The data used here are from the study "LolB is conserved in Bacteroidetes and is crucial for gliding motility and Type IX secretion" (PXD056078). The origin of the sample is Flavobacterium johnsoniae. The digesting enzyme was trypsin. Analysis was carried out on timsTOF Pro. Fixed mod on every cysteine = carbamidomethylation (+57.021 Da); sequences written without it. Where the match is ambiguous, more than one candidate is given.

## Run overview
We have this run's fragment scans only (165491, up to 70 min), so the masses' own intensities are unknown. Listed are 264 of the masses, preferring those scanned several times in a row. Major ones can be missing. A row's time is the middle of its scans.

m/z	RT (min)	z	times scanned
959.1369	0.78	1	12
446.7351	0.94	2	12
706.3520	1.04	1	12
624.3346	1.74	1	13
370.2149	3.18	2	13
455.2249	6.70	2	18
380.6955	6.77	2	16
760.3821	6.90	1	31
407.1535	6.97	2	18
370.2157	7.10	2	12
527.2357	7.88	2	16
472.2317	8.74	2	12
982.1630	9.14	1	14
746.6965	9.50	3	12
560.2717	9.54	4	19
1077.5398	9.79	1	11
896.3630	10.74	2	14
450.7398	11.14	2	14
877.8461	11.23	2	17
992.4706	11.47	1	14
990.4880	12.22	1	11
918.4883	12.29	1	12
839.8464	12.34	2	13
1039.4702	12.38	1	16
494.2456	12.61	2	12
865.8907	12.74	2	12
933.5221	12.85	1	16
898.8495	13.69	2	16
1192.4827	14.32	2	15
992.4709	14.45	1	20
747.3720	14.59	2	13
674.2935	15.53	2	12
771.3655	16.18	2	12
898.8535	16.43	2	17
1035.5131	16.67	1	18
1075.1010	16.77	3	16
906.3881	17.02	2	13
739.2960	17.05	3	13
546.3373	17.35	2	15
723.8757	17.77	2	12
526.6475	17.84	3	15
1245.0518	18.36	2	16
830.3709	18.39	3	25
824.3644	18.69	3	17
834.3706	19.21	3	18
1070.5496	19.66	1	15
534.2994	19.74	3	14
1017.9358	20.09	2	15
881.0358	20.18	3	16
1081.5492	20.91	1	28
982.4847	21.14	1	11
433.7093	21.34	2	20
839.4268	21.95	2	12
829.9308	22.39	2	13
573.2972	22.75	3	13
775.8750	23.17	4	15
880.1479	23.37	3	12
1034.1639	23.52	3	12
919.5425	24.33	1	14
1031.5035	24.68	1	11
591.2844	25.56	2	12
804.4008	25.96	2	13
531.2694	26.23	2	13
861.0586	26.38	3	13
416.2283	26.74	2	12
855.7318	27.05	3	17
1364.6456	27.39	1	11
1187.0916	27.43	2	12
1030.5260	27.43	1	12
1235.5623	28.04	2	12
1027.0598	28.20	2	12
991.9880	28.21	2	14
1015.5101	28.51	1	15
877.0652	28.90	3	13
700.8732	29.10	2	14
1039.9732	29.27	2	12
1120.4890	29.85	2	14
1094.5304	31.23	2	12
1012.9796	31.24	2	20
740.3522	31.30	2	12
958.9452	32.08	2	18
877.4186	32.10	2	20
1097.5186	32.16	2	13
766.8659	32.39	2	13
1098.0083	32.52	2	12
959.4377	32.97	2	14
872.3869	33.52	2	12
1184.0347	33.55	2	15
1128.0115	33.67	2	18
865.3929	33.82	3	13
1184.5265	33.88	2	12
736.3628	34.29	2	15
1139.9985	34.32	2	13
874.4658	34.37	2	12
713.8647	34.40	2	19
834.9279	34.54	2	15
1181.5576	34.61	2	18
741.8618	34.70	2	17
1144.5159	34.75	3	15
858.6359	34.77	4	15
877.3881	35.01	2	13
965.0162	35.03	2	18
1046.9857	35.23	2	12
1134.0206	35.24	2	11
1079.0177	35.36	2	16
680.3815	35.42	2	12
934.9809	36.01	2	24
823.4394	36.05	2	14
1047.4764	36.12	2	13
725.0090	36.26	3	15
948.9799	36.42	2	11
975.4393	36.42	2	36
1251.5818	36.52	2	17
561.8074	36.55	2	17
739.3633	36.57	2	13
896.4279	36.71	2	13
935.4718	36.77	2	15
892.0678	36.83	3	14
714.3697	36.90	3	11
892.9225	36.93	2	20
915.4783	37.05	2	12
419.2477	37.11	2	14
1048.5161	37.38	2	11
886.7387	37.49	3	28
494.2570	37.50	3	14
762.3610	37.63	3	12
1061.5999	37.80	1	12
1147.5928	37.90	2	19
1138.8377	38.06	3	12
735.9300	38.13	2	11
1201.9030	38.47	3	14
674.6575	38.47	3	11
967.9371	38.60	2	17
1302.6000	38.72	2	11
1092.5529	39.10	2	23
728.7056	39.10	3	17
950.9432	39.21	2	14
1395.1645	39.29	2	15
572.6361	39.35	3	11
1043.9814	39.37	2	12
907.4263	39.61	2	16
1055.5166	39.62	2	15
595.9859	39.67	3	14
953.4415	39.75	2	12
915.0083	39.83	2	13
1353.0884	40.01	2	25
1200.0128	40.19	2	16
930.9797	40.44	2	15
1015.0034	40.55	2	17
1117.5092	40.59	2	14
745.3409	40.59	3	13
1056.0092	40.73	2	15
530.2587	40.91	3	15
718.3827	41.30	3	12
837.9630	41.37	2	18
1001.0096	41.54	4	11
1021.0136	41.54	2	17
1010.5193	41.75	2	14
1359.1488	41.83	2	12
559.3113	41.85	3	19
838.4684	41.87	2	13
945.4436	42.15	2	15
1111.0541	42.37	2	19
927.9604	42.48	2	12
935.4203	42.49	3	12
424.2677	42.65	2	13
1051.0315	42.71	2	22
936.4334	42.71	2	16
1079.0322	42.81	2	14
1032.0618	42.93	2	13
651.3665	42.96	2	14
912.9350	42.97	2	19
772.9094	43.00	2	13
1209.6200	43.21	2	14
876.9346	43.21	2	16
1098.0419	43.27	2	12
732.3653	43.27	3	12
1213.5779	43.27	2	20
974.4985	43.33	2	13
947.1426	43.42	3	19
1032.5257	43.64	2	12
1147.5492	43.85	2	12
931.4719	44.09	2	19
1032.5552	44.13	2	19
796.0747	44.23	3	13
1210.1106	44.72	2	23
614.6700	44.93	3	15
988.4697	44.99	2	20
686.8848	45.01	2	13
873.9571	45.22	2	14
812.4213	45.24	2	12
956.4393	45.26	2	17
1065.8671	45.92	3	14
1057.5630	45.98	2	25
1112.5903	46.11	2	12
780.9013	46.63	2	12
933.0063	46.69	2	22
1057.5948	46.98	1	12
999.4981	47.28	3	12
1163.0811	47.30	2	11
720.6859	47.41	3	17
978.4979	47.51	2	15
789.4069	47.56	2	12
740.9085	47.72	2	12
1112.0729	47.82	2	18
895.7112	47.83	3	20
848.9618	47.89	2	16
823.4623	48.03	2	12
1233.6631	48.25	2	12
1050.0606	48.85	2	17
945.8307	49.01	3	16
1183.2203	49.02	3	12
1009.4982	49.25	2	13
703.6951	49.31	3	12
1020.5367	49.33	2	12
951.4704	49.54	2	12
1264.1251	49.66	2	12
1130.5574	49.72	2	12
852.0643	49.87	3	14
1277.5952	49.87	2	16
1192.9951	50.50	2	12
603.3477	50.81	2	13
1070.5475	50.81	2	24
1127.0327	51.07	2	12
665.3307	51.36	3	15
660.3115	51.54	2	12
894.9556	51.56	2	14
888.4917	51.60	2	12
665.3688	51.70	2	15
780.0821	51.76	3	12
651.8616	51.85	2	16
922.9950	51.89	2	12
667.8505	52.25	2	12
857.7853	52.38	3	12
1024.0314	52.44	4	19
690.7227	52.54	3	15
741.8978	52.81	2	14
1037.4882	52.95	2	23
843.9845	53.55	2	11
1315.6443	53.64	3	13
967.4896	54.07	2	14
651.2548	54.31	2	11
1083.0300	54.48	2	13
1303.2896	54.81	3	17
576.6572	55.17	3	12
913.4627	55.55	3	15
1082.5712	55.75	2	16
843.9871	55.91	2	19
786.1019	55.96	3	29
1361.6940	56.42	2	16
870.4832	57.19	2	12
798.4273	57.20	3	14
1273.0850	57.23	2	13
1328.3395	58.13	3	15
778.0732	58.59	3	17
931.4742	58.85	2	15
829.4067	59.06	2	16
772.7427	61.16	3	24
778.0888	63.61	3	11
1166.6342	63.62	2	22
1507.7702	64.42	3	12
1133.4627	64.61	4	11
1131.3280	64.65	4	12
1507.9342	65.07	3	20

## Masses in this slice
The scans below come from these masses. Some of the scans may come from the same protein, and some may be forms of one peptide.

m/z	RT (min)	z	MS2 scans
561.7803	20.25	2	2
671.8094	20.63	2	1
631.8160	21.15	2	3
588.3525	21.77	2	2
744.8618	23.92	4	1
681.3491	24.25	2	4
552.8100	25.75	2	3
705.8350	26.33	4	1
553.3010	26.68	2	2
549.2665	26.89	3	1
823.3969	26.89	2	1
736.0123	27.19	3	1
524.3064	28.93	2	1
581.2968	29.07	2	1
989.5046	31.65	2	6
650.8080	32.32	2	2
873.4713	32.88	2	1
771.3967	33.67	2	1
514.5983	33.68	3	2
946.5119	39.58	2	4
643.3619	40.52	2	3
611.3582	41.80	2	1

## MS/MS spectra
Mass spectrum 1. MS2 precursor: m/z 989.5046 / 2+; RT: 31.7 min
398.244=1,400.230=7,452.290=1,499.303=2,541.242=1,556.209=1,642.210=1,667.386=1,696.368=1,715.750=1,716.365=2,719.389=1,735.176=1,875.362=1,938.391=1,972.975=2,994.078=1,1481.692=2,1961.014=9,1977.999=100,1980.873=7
Interpretation: IGLNVTNSTSNYTNVPQR
Assignment confidence: 0.60
Also possible: nothing close
Fragment matches:
400.230,y3
499.303,y4
1481.692,y13
398.244,b4
696.368,y6-H2O
1977.999,precursor

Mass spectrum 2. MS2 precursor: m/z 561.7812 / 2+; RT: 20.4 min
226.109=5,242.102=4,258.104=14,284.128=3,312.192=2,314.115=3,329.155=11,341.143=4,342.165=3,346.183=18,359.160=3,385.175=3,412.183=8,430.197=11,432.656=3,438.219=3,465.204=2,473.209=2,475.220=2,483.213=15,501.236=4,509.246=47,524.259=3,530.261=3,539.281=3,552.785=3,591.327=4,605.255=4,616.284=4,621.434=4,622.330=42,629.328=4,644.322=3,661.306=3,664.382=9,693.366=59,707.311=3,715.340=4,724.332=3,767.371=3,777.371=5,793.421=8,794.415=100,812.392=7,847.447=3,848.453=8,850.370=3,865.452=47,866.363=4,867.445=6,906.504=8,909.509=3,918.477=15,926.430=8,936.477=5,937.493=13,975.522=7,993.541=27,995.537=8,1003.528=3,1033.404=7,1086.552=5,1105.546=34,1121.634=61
Interpretation: DAAATAIYGNR
Assignment confidence: 0.99
Also possible: nothing close
Fragment matches:
346.183,y3
509.246,y4
622.330,y5
693.366,y6
794.415,y7
865.452,y8
430.197,b5
777.371,b8
329.155,y3-NH3
847.447,y8-H2O
918.477,y9-H2O
412.183,b5-H2O

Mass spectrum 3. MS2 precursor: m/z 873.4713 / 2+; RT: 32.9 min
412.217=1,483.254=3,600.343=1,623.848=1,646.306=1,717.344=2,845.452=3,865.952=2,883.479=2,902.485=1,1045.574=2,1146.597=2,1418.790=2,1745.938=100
Interpretation: NLTTAVTSIKADELNR
Assignment confidence: 0.90
Also possible: nothing close
Fragment matches:
646.306,y5
717.344,y6
845.452,y7
1045.574,y9
1146.597,y10
600.343,b6
412.217,b4-H2O
483.254,b5-H2O
883.479,b9-H2O
1745.938,precursor

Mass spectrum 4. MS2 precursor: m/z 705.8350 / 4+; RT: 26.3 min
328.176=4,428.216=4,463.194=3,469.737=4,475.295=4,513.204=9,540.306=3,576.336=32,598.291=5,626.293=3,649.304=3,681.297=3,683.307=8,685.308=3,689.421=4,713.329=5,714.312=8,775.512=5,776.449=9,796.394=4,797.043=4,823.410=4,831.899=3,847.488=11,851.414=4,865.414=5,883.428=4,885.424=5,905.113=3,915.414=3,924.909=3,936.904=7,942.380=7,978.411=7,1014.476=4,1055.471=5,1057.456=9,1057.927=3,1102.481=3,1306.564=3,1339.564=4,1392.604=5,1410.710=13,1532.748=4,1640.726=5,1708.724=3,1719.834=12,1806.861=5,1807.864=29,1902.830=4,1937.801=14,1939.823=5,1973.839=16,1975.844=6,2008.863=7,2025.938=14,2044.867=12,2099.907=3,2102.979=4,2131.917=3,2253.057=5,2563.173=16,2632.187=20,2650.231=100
Interpretation: AVSSSHNISMSGGGEHGNYTASITSIQK
Assignment confidence: 0.99
Also possible: nothing close
Fragment matches:
475.295,y4
576.336,y5
689.421,y6
776.449,y7
847.488,y8
831.899,y16++
1719.834,y17
1806.861,y18
797.043,y23+++
2563.173,y25
2650.231,y26
683.307,b7
796.394,b8
883.428,b9
1014.476,b10
936.904,b19++
1973.839,b20
2044.867,b21
2131.917,b22
823.410,y16-NH3++
851.414,y17-H2O++
2632.187,y26-H2O
865.414,b9-H2O
978.411,b20-H2O++
1057.456,b22-H2O++
1057.927,b22-NH3++

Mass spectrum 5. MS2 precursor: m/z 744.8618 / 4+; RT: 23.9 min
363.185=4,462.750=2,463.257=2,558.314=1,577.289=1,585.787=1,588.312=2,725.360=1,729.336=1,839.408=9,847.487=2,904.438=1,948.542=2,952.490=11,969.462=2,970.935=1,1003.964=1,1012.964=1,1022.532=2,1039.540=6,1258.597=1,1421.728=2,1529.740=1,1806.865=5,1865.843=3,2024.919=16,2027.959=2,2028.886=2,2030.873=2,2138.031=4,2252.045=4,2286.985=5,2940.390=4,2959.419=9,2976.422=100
Relative to scan 4, this peptide measures about 156.11 Da heavier. Recurring here: that scan's y8 and y18. Moved by the same mass: that scan's b7 to 839.408 (b8 here), b8 to 952.490 (b9 here), b9 to 1039.540 (b10 here).
Interpretation: RAVSSSHNISMSGGGEHGNYTASITSIQK
Assignment confidence: 0.90
Also possible: nothing close
Fragment matches:
847.487,y8
948.542,y9
1806.865,y18
969.462,y19++
2024.919,y20
1012.964,y20++
2138.031,y21
2252.045,y22
588.312,b6
725.360,b7
363.185,b7++
839.408,b8
952.490,b9
1039.540,b10
585.787,b11++
1865.843,b19
2028.886,b20
558.314,y5-H2O
1003.964,y20-H2O++
2976.422,precursor

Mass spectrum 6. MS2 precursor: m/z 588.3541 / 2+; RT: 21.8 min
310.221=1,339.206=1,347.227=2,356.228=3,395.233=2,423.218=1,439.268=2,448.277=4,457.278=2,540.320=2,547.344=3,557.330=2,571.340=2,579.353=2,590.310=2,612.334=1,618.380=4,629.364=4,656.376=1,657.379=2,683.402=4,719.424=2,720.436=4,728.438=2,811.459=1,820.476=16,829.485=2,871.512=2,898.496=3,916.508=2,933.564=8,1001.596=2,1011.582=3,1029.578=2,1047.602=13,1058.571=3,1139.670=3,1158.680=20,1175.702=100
Interpretation: KNLTTAVTSIK
Assignment confidence: 0.99
Also possible: nothing close
Fragment matches:
347.227,y3
448.277,y4
547.344,y5
618.380,y6
719.424,y7
820.476,y8
933.564,y9
1047.602,y10
356.228,b3
457.278,b4
629.364,b6
728.438,b7
829.485,b8
916.508,b9
1029.578,b10
339.206,b3-NH3
439.268,b4-H2O
540.320,b5-H2O
612.334,b6-NH3
811.459,b8-H2O
898.496,b9-H2O
1011.582,b10-H2O
1001.596,a10
579.353,precursor-H2O++
1175.702,precursor

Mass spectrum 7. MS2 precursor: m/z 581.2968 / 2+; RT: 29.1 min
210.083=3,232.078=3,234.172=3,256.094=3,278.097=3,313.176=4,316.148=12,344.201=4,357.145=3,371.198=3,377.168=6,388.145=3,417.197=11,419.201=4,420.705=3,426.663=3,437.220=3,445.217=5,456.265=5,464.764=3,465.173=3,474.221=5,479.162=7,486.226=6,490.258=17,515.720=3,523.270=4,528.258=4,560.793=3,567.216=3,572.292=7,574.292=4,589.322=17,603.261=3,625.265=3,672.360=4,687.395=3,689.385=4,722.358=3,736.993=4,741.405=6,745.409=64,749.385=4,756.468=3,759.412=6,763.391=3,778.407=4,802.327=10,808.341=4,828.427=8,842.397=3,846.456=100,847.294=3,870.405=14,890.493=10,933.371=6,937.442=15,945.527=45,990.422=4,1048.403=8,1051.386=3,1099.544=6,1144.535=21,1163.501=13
Interpretation: TDVTGVVLDDK
Assignment confidence: 0.90
Also possible: nothing close
Fragment matches:
377.168,y3
490.258,y4
589.322,y5
745.409,y7
846.456,y8
945.527,y9
316.148,b3
417.197,b4
474.221,b5
672.360,b7
572.292,precursor-H2O++

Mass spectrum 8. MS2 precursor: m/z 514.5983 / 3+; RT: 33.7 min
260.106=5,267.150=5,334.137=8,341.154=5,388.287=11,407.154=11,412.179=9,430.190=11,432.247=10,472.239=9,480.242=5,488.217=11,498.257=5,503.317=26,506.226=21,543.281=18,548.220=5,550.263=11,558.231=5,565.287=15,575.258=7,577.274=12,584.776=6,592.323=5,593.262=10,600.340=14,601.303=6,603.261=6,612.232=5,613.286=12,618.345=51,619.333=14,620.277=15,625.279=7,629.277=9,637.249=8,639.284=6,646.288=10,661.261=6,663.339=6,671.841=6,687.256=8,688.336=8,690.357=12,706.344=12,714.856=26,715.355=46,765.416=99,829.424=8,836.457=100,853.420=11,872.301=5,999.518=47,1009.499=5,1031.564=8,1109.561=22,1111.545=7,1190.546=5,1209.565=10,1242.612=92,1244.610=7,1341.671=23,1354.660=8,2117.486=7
Interpretation: LSVDQYAFDDKLK
Assignment confidence: 0.99
Also possible: nothing close
Fragment matches:
388.287,y3
503.317,y4
618.345,y5
765.416,y6
836.457,y7
999.518,y8
1242.612,y10
1341.671,y11
714.856,y12++
543.281,b5
706.344,b6
600.340,y5-H2O
1109.561,y9-H2O
613.286,y10-NH3++
688.336,b6-H2O
407.154,internal DQY
472.239,internal DDKL
506.226,internal VDQY

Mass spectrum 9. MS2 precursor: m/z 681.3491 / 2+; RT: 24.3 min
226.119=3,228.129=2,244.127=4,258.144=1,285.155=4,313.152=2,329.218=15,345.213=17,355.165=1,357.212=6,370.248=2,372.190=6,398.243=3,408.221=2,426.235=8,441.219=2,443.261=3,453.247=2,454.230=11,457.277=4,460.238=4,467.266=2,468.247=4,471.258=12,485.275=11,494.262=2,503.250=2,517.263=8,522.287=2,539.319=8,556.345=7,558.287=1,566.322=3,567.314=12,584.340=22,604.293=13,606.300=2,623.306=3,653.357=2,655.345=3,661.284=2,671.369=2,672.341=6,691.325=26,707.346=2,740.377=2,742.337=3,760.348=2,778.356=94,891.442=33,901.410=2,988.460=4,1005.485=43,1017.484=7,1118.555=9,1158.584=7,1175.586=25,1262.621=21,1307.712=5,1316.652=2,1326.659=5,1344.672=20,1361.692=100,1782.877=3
Interpretation: VSGLNISSSGDPTK
Assignment confidence: 0.99
Also possible: nothing close
Fragment matches:
345.213,y3
460.238,y4
517.263,y5
604.293,y6
691.325,y7
778.356,y8
891.442,y9
1005.485,y10
503.250,y10++
1118.555,y11
1175.586,y12
1262.621,y13
244.127,b3
357.212,b4
471.258,b5
584.340,b6
671.369,b7
1017.484,b11
760.348,y8-H2O
988.460,y10-NH3
623.306,y13-NH3++
226.119,b3-H2O
453.247,b5-H2O
454.230,b5-NH3
566.322,b6-H2O
567.314,b6-NH3
653.357,b7-H2O
329.218,a4
443.261,a5
556.345,a6
672.341,precursor-H2O++
1361.692,precursor
258.144,internal SGL
285.155,internal GLN
372.190,internal SGLN

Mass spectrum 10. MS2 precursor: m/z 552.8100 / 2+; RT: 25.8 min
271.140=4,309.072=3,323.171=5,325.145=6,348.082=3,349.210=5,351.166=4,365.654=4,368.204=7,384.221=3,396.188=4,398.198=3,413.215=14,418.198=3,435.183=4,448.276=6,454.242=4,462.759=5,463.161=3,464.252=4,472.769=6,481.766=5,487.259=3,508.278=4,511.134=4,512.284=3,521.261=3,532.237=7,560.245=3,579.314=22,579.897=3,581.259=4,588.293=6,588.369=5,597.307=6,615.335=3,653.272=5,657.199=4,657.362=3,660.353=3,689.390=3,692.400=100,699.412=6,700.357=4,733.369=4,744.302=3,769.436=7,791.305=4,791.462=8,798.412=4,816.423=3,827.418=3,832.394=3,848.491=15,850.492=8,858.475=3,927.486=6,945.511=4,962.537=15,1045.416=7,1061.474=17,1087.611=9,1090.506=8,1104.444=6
Interpretation: AANGVIMVTTK
Assignment confidence: 0.99
Also possible: nothing close
Fragment matches:
349.210,y3
448.276,y4
579.314,y5
692.400,y6
791.462,y7
848.491,y8
962.537,y9
481.766,y9++
413.215,b5
945.511,y9-NH3
472.769,y9-H2O++
396.188,b5-NH3
508.278,b6-H2O
271.140,internal NGV
384.221,internal NGVI

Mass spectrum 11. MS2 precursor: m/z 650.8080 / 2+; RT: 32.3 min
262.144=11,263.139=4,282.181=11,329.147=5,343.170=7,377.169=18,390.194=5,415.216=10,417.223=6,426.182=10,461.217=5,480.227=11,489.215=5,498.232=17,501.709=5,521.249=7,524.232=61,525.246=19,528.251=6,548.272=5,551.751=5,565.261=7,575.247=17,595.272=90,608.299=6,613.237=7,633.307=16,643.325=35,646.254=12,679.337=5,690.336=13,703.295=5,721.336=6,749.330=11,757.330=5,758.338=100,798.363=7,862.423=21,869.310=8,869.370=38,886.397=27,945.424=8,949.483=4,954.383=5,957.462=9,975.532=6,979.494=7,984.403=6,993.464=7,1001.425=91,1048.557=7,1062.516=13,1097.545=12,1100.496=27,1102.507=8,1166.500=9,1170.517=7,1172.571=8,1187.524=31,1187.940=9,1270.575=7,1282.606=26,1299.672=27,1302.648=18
Against scan 8, the neutral mass is about 241.17 Da lighter. Moved by the same mass: scan 8's y4 to 262.144 (y2 here), y5 to 377.169 (y3 here), y6 to 524.232 (y4 here), y7 to 595.272 (y5 here), y8 to 758.338 (y6 here).
Interpretation: LSVDQYAFDDK
Assignment confidence: 0.99
Also possible: nothing close
Fragment matches:
262.144,y2
377.169,y3
524.232,y4
595.272,y5
758.338,y6
886.397,y7
1001.425,y8
1100.496,y9
1187.524,y10
415.216,b4
869.370,y7-NH3
984.403,y8-NH3
1170.517,y10-NH3
282.181,b3-H2O

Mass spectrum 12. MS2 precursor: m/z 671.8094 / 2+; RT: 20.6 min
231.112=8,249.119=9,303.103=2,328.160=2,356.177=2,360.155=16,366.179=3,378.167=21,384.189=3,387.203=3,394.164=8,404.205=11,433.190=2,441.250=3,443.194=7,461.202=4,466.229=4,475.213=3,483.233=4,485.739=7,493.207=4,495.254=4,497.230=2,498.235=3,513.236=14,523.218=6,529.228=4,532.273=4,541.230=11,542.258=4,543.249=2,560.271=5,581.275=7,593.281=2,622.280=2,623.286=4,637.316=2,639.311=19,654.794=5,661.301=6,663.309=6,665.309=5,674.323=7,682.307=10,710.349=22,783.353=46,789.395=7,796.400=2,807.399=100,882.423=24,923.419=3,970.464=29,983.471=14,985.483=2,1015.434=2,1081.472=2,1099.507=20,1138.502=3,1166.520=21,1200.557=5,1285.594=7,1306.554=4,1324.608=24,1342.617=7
Interpretation: GTSNTVTTDFDGK
Assignment confidence: 0.99
Also possible: nothing close
Fragment matches:
466.229,y4
682.307,y6
783.353,y7
882.423,y8
983.471,y9
1285.594,y12
360.155,b4
461.202,b5
560.271,b6
483.233,y9-H2O++
443.194,b5-H2O
542.258,b6-H2O
543.249,b6-NH3
532.273,a6
1342.617,precursor

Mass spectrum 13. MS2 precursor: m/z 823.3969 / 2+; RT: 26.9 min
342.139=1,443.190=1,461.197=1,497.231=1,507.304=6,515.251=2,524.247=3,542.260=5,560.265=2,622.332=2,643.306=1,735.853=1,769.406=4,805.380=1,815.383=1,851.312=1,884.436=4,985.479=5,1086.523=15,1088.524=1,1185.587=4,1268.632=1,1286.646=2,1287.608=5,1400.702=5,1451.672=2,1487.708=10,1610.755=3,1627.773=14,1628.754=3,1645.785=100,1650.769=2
Against scan 12, this peptide measures about 303.17 Da heavier. The peaks in common include that scan's b5 and b6. Shifted by that mass: that scan's y4 to 769.406 (y6 here), y6 to 985.479 (y8 here), y7 to 1086.523 (y9 here), y8 to 1185.587 (y10 here), y9 to 1286.646 (y11 here).
Interpretation: GTSNTVTTDFDGKFR
Assignment confidence: 0.99
Also possible: nothing close
Fragment matches:
507.304,y4
622.332,y5
769.406,y6
884.436,y7
985.479,y8
1086.523,y9
1185.587,y10
1286.646,y11
1400.702,y12
1487.708,y13
461.197,b5
560.265,b6
1268.632,y11-H2O
735.853,y13-NH3++
342.139,b4-H2O
443.190,b5-H2O
542.260,b6-H2O
643.306,b7-H2O
1645.785,precursor

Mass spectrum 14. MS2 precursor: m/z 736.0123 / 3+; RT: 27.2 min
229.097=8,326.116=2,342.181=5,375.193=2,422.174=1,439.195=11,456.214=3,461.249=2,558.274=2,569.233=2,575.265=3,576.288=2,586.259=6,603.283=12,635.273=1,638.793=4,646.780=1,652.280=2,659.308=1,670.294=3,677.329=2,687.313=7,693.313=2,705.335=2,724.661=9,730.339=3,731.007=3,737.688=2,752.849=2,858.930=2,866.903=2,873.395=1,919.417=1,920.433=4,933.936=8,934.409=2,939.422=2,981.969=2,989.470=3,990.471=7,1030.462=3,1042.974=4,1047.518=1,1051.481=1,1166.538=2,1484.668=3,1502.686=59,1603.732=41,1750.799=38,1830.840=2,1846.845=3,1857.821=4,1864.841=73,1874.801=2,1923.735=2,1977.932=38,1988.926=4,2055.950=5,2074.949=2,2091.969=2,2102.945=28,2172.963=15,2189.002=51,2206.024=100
Interpretation: NNLNFTPENDKGANTDWQK
Assignment confidence: 0.99
Also possible: nothing close
Fragment matches:
461.249,y3
576.288,y4
677.329,y5
919.417,y8
1047.518,y9
638.793,y11++
1502.686,y13
1603.732,y14
1750.799,y15
1864.841,y16
1977.932,y17
989.470,y17++
2091.969,y18
229.097,b2
342.181,b3
456.214,b4
603.283,b5
873.395,b16++
1030.462,b18++
558.274,y4-H2O
659.308,y5-H2O
1484.668,y13-H2O
866.903,y15-H2O++
1846.845,y16-H2O
2074.949,y18-NH3
439.195,b4-NH3
586.259,b5-NH3
687.313,b6-NH3
730.339,precursor-NH3+++
2206.024,precursor

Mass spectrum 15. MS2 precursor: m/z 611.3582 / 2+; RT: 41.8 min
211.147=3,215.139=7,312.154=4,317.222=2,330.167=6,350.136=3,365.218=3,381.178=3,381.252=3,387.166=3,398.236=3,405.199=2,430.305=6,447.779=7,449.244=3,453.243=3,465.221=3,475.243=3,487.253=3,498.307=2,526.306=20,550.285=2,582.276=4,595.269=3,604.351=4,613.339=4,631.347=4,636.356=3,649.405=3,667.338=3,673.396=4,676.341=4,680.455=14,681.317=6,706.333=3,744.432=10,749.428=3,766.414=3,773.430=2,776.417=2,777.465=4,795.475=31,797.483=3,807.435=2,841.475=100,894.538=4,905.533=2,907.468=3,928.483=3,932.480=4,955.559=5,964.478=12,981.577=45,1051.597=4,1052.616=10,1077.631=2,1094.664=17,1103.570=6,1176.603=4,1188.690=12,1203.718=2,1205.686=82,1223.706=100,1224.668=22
Interpretation: GIPLPAANVLEK
Assignment confidence: 0.85
Also possible: nothing close
Fragment matches:
673.396,y6
744.432,y7
841.475,y8
1051.597,y10
526.306,y10++
381.252,b4
453.243,internal PAANV
Looks chimeric with: ELSVDHLLGIK, charge 2, m/z 612.35; its peaks: b3 330.167, y4 430.305, b6 681.317, y7 795.475, y8 894.538, y9 981.577, y10 1094.664

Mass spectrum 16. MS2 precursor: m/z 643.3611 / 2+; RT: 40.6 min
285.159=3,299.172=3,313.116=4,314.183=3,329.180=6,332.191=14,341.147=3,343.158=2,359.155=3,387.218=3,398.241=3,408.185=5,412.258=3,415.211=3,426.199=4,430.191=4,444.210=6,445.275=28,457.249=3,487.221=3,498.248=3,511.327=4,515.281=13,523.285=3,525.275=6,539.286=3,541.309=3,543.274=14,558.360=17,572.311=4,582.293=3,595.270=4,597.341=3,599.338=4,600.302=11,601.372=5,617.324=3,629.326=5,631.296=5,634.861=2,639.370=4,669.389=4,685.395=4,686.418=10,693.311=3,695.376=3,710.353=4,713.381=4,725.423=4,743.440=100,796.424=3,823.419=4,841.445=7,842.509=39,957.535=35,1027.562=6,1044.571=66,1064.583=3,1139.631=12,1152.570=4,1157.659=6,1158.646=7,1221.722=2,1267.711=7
Interpretation: GAISDVGQLLQGK
Assignment confidence: 0.99
Also possible: nothing close
Fragment matches:
332.191,y3
445.275,y4
558.360,y5
686.418,y6
743.440,y7
842.509,y8
957.535,y9
1044.571,y10
1157.659,y11
329.180,b4
444.210,b5
543.274,b6
600.302,b7
841.445,b9
314.183,y3-H2O
669.389,y6-NH3
1027.562,y10-NH3
1139.631,y11-H2O
426.199,b5-H2O
525.275,b6-H2O
582.293,b7-H2O
710.353,b8-H2O
823.419,b9-H2O
1064.583,b11-H2O
515.281,a6
299.172,internal GQL
359.155,internal SDVG
398.241,internal VGQL
412.258,internal GQLL

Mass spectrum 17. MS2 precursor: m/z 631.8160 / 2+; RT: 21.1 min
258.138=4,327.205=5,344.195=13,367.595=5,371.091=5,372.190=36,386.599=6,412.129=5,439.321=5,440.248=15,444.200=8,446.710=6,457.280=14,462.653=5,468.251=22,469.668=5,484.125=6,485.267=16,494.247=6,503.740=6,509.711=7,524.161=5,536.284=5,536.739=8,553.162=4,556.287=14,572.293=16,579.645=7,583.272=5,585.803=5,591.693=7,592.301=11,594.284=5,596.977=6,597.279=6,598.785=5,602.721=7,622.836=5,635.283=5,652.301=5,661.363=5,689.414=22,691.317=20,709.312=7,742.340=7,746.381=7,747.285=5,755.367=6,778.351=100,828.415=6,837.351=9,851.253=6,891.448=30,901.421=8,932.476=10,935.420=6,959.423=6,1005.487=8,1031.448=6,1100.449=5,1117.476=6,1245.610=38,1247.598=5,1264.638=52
Relative to scan 9, this peptide measures about 99.07 Da lighter. The peaks in common include that scan's y7, y8, y9 and y10. Shifted by that mass: scan 9's b5 to 372.190 (b4 here), b6 to 485.267 (b5 here), b7 to 572.293 (b6 here).
Interpretation: SGLNISSSGDPTK
Assignment confidence: 0.75
Also possible: nothing close
Fragment matches:
691.317,y7
778.351,y8
891.448,y9
1005.487,y10
372.190,b4
485.267,b5
572.293,b6
746.381,b8
327.205,y3-H2O
494.247,y10-H2O++
468.251,b5-NH3

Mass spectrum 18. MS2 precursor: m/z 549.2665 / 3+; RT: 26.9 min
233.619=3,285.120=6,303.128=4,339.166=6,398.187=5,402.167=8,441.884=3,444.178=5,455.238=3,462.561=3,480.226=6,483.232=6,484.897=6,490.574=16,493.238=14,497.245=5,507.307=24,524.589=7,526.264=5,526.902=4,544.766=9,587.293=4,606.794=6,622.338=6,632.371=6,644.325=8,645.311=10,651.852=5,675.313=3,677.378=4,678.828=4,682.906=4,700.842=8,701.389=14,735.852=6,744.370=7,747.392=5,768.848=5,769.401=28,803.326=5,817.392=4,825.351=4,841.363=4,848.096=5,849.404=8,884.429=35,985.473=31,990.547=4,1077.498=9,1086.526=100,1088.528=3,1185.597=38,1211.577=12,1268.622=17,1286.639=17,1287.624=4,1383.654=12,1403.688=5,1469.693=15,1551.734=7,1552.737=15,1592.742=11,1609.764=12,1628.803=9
Same neutral mass as scan 13, at another charge and at about the same time. The peaks in common include that scan's y4, y5, y6, y7, y8, y9, y10 and y11.
Interpretation: GTSNTVTTDFDGKFR
Assignment confidence: 0.99
Also possible: nothing close
Fragment matches:
507.307,y4
622.338,y5
769.401,y6
884.429,y7
985.473,y8
493.238,y8++
1086.526,y9
1185.597,y10
1286.639,y11
700.842,y12++
744.370,y13++
1268.622,y11-H2O
1383.654,y12-NH3
1469.693,y13-H2O
735.852,y13-NH3++
444.178,b5-NH3

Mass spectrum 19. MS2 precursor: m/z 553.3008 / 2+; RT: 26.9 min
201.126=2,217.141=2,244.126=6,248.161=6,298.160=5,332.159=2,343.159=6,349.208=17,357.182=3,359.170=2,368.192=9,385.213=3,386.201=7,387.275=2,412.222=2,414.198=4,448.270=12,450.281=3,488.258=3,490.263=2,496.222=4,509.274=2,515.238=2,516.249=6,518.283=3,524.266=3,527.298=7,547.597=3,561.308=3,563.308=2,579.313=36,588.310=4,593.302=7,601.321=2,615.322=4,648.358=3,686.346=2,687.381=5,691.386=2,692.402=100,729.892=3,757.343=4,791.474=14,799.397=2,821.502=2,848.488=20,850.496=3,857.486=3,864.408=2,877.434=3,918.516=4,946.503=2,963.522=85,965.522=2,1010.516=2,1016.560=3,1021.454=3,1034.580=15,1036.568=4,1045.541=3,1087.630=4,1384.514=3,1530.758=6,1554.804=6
Relative to scan 10, the neutral mass is about 0.98 Da heavier. Shared peaks include scan 10's y3, y4, y5, y6, y7 and y8. Moved by the same mass: scan 10's b5 to 414.198, y9 to 963.522.
Interpretation: AAN[+0.9840]GVIMVTTK
Assignment confidence: 0.99
Also possible: nothing close
Fragment matches:
248.161,y2
349.208,y3
448.270,y4
579.313,y5
692.402,y6
791.474,y7
848.488,y8
963.522,y9
414.198,b5
561.308,y5-H2O
946.503,y9-NH3
1016.560,y10-H2O
509.274,b6-H2O
386.201,a5
343.159,internal AN[+0.9840]GV

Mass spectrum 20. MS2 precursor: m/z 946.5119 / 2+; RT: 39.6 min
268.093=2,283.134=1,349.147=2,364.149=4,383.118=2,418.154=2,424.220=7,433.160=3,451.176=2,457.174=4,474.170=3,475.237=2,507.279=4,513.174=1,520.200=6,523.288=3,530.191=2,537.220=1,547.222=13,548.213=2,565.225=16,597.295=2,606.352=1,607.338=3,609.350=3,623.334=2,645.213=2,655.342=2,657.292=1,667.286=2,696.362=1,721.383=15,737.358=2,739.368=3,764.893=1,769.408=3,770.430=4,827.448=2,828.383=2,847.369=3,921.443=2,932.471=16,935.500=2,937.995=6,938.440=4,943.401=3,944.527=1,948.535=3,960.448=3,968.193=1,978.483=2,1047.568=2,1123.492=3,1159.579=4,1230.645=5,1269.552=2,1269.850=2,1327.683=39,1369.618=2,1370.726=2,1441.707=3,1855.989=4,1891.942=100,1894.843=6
Interpretation: LQSGTTNLEQVVVVGYGK
Assignment confidence: 0.60
Also possible: nothing close
Fragment matches:
424.220,y4
523.288,y5
948.535,y9
937.995,precursor-NH3++

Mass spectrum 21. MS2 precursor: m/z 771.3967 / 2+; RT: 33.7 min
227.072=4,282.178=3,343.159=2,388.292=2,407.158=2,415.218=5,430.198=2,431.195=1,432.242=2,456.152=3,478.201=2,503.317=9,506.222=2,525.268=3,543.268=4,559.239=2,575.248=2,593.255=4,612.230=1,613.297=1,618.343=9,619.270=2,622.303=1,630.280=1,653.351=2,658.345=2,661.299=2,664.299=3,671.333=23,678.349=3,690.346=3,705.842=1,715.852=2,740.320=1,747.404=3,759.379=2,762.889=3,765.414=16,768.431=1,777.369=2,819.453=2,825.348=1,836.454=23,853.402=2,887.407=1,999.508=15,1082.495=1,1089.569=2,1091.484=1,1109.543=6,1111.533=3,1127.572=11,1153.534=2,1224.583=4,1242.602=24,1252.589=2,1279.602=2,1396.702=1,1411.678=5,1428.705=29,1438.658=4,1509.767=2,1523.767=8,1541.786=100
The same neutral mass as scan 8, at another charge and at about the same time. The peaks in common include that scan's b5, y3, y4, y5, y6, y7, y8 and y10.
Interpretation: LSVDQYAFDDKLK
Assignment confidence: 0.99
Also possible: nothing close
Fragment matches:
388.292,y3
503.317,y4
618.343,y5
765.414,y6
836.454,y7
999.508,y8
1127.572,y9
1242.602,y10
671.333,y11++
1428.705,y12
415.218,b4
543.268,b5
777.369,b7
747.404,y6-H2O
1109.543,y9-H2O
1224.583,y10-H2O
613.297,y10-NH3++
1411.678,y12-NH3
705.842,y12-H2O++
282.178,b3-H2O
525.268,b5-H2O
759.379,b7-H2O
762.889,precursor-NH3++
1541.786,precursor
343.159,internal VDQ
407.158,internal DQY
506.222,internal VDQY

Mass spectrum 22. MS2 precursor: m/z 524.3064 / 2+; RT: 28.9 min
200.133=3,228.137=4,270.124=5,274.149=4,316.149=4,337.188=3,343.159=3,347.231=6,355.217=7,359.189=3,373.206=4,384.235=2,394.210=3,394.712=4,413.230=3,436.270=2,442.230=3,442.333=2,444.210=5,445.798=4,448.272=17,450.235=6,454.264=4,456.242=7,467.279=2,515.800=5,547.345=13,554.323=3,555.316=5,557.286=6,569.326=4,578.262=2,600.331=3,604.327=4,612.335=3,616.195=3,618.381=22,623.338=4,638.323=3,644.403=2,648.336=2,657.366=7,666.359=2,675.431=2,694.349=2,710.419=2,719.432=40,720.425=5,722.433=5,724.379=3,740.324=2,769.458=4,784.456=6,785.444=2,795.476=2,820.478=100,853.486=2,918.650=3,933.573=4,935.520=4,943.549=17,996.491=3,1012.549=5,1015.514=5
Relative to scan 6, this peptide measures about 128.10 Da lighter. The peaks in common include scan 6's y3, y4, y5, y6, y7, y8 and y9. Shifted by that mass: scan 6's b3 to 228.137 (b2 here), b7 to 600.331 (b6 here).
Interpretation: NLTTAVTSIK
Assignment confidence: 0.99
Also possible: nothing close
Fragment matches:
347.231,y3
448.272,y4
547.345,y5
618.381,y6
719.432,y7
820.478,y8
933.573,y9
467.279,y9++
228.137,b2
600.331,b6
515.800,precursor-NH3++
373.206,internal TTAV

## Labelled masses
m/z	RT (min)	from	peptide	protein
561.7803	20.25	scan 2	DAAATAIYGNR	SusC-like TonB-dependent receptor (A5FF77)
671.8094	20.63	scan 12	GTSNTVTTDFDGK	SusC-like TonB-dependent receptor (A5FF77)
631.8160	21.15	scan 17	SGLNISSSGDPTK (uncertain)	SusC-like TonB-dependent receptor (A5FF77), if the peptide is right
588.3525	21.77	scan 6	KNLTTAVTSIK	SusC-like TonB-dependent receptor (A5FF77)
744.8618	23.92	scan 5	RAVSSSHNISMSGGGEHGNYTASITSIQK	SusC-like TonB-dependent receptor (A5FF77)
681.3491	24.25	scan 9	VSGLNISSSGDPTK	SusC-like TonB-dependent receptor (A5FF77)
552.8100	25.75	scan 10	AANGVIMVTTK	SusC-like TonB-dependent receptor (A5FF77)
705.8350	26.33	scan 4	AVSSSHNISMSGGGEHGNYTASITSIQK	SusC-like TonB-dependent receptor (A5FF77)
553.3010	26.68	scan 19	AAN[+0.9840]GVIMVTTK	SusC-like TonB-dependent receptor (A5FF77)
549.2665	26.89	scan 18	GTSNTVTTDFDGKFR	SusC-like TonB-dependent receptor (A5FF77)
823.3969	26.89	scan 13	GTSNTVTTDFDGKFR	SusC-like TonB-dependent receptor (A5FF77)
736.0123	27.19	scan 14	NNLNFTPENDKGANTDWQK	SusC-like TonB-dependent receptor (A5FF77)
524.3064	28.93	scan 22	NLTTAVTSIK	SusC-like TonB-dependent receptor (A5FF77)
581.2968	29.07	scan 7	TDVTGVVLDDK	SusC-like TonB-dependent receptor (A5FF77)
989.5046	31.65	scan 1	IGLNVTNSTSNYTNVPQR (uncertain)	SusC-like TonB-dependent receptor (A5FF77), if the peptide is right
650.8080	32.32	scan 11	LSVDQYAFDDK	SusC-like TonB-dependent receptor (A5FF77)
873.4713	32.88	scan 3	NLTTAVTSIKADELNR	SusC-like TonB-dependent receptor (A5FF77)
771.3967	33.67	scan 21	LSVDQYAFDDKLK	SusC-like TonB-dependent receptor (A5FF77)
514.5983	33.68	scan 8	LSVDQYAFDDKLK	SusC-like TonB-dependent receptor (A5FF77)
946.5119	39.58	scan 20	LQSGTTNLEQVVVVGYGK (uncertain)	SusC-like TonB-dependent receptor (A5FF77), if the peptide is right
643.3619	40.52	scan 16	GAISDVGQLLQGK	SusC-like TonB-dependent receptor (A5FF77)
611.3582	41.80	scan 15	GIPLPAANVLEK	SusC-like TonB-dependent receptor (A5FF77)

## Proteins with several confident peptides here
- Scans 2, 3, 4, 5, 6, 7, 8, 9, 10, 11, 12, 13, 14, 15, 16, 18, 19, 21 and 22: 16 peptides of SusC-like TonB-dependent receptor (Fjoh_3127, A5FF77). These scans cover residues 24-61, 117-160, 206-227, 266-284, 291-319 and 335-347 of its 1003 residues. Scans 1, 17 and 20 may belong here too.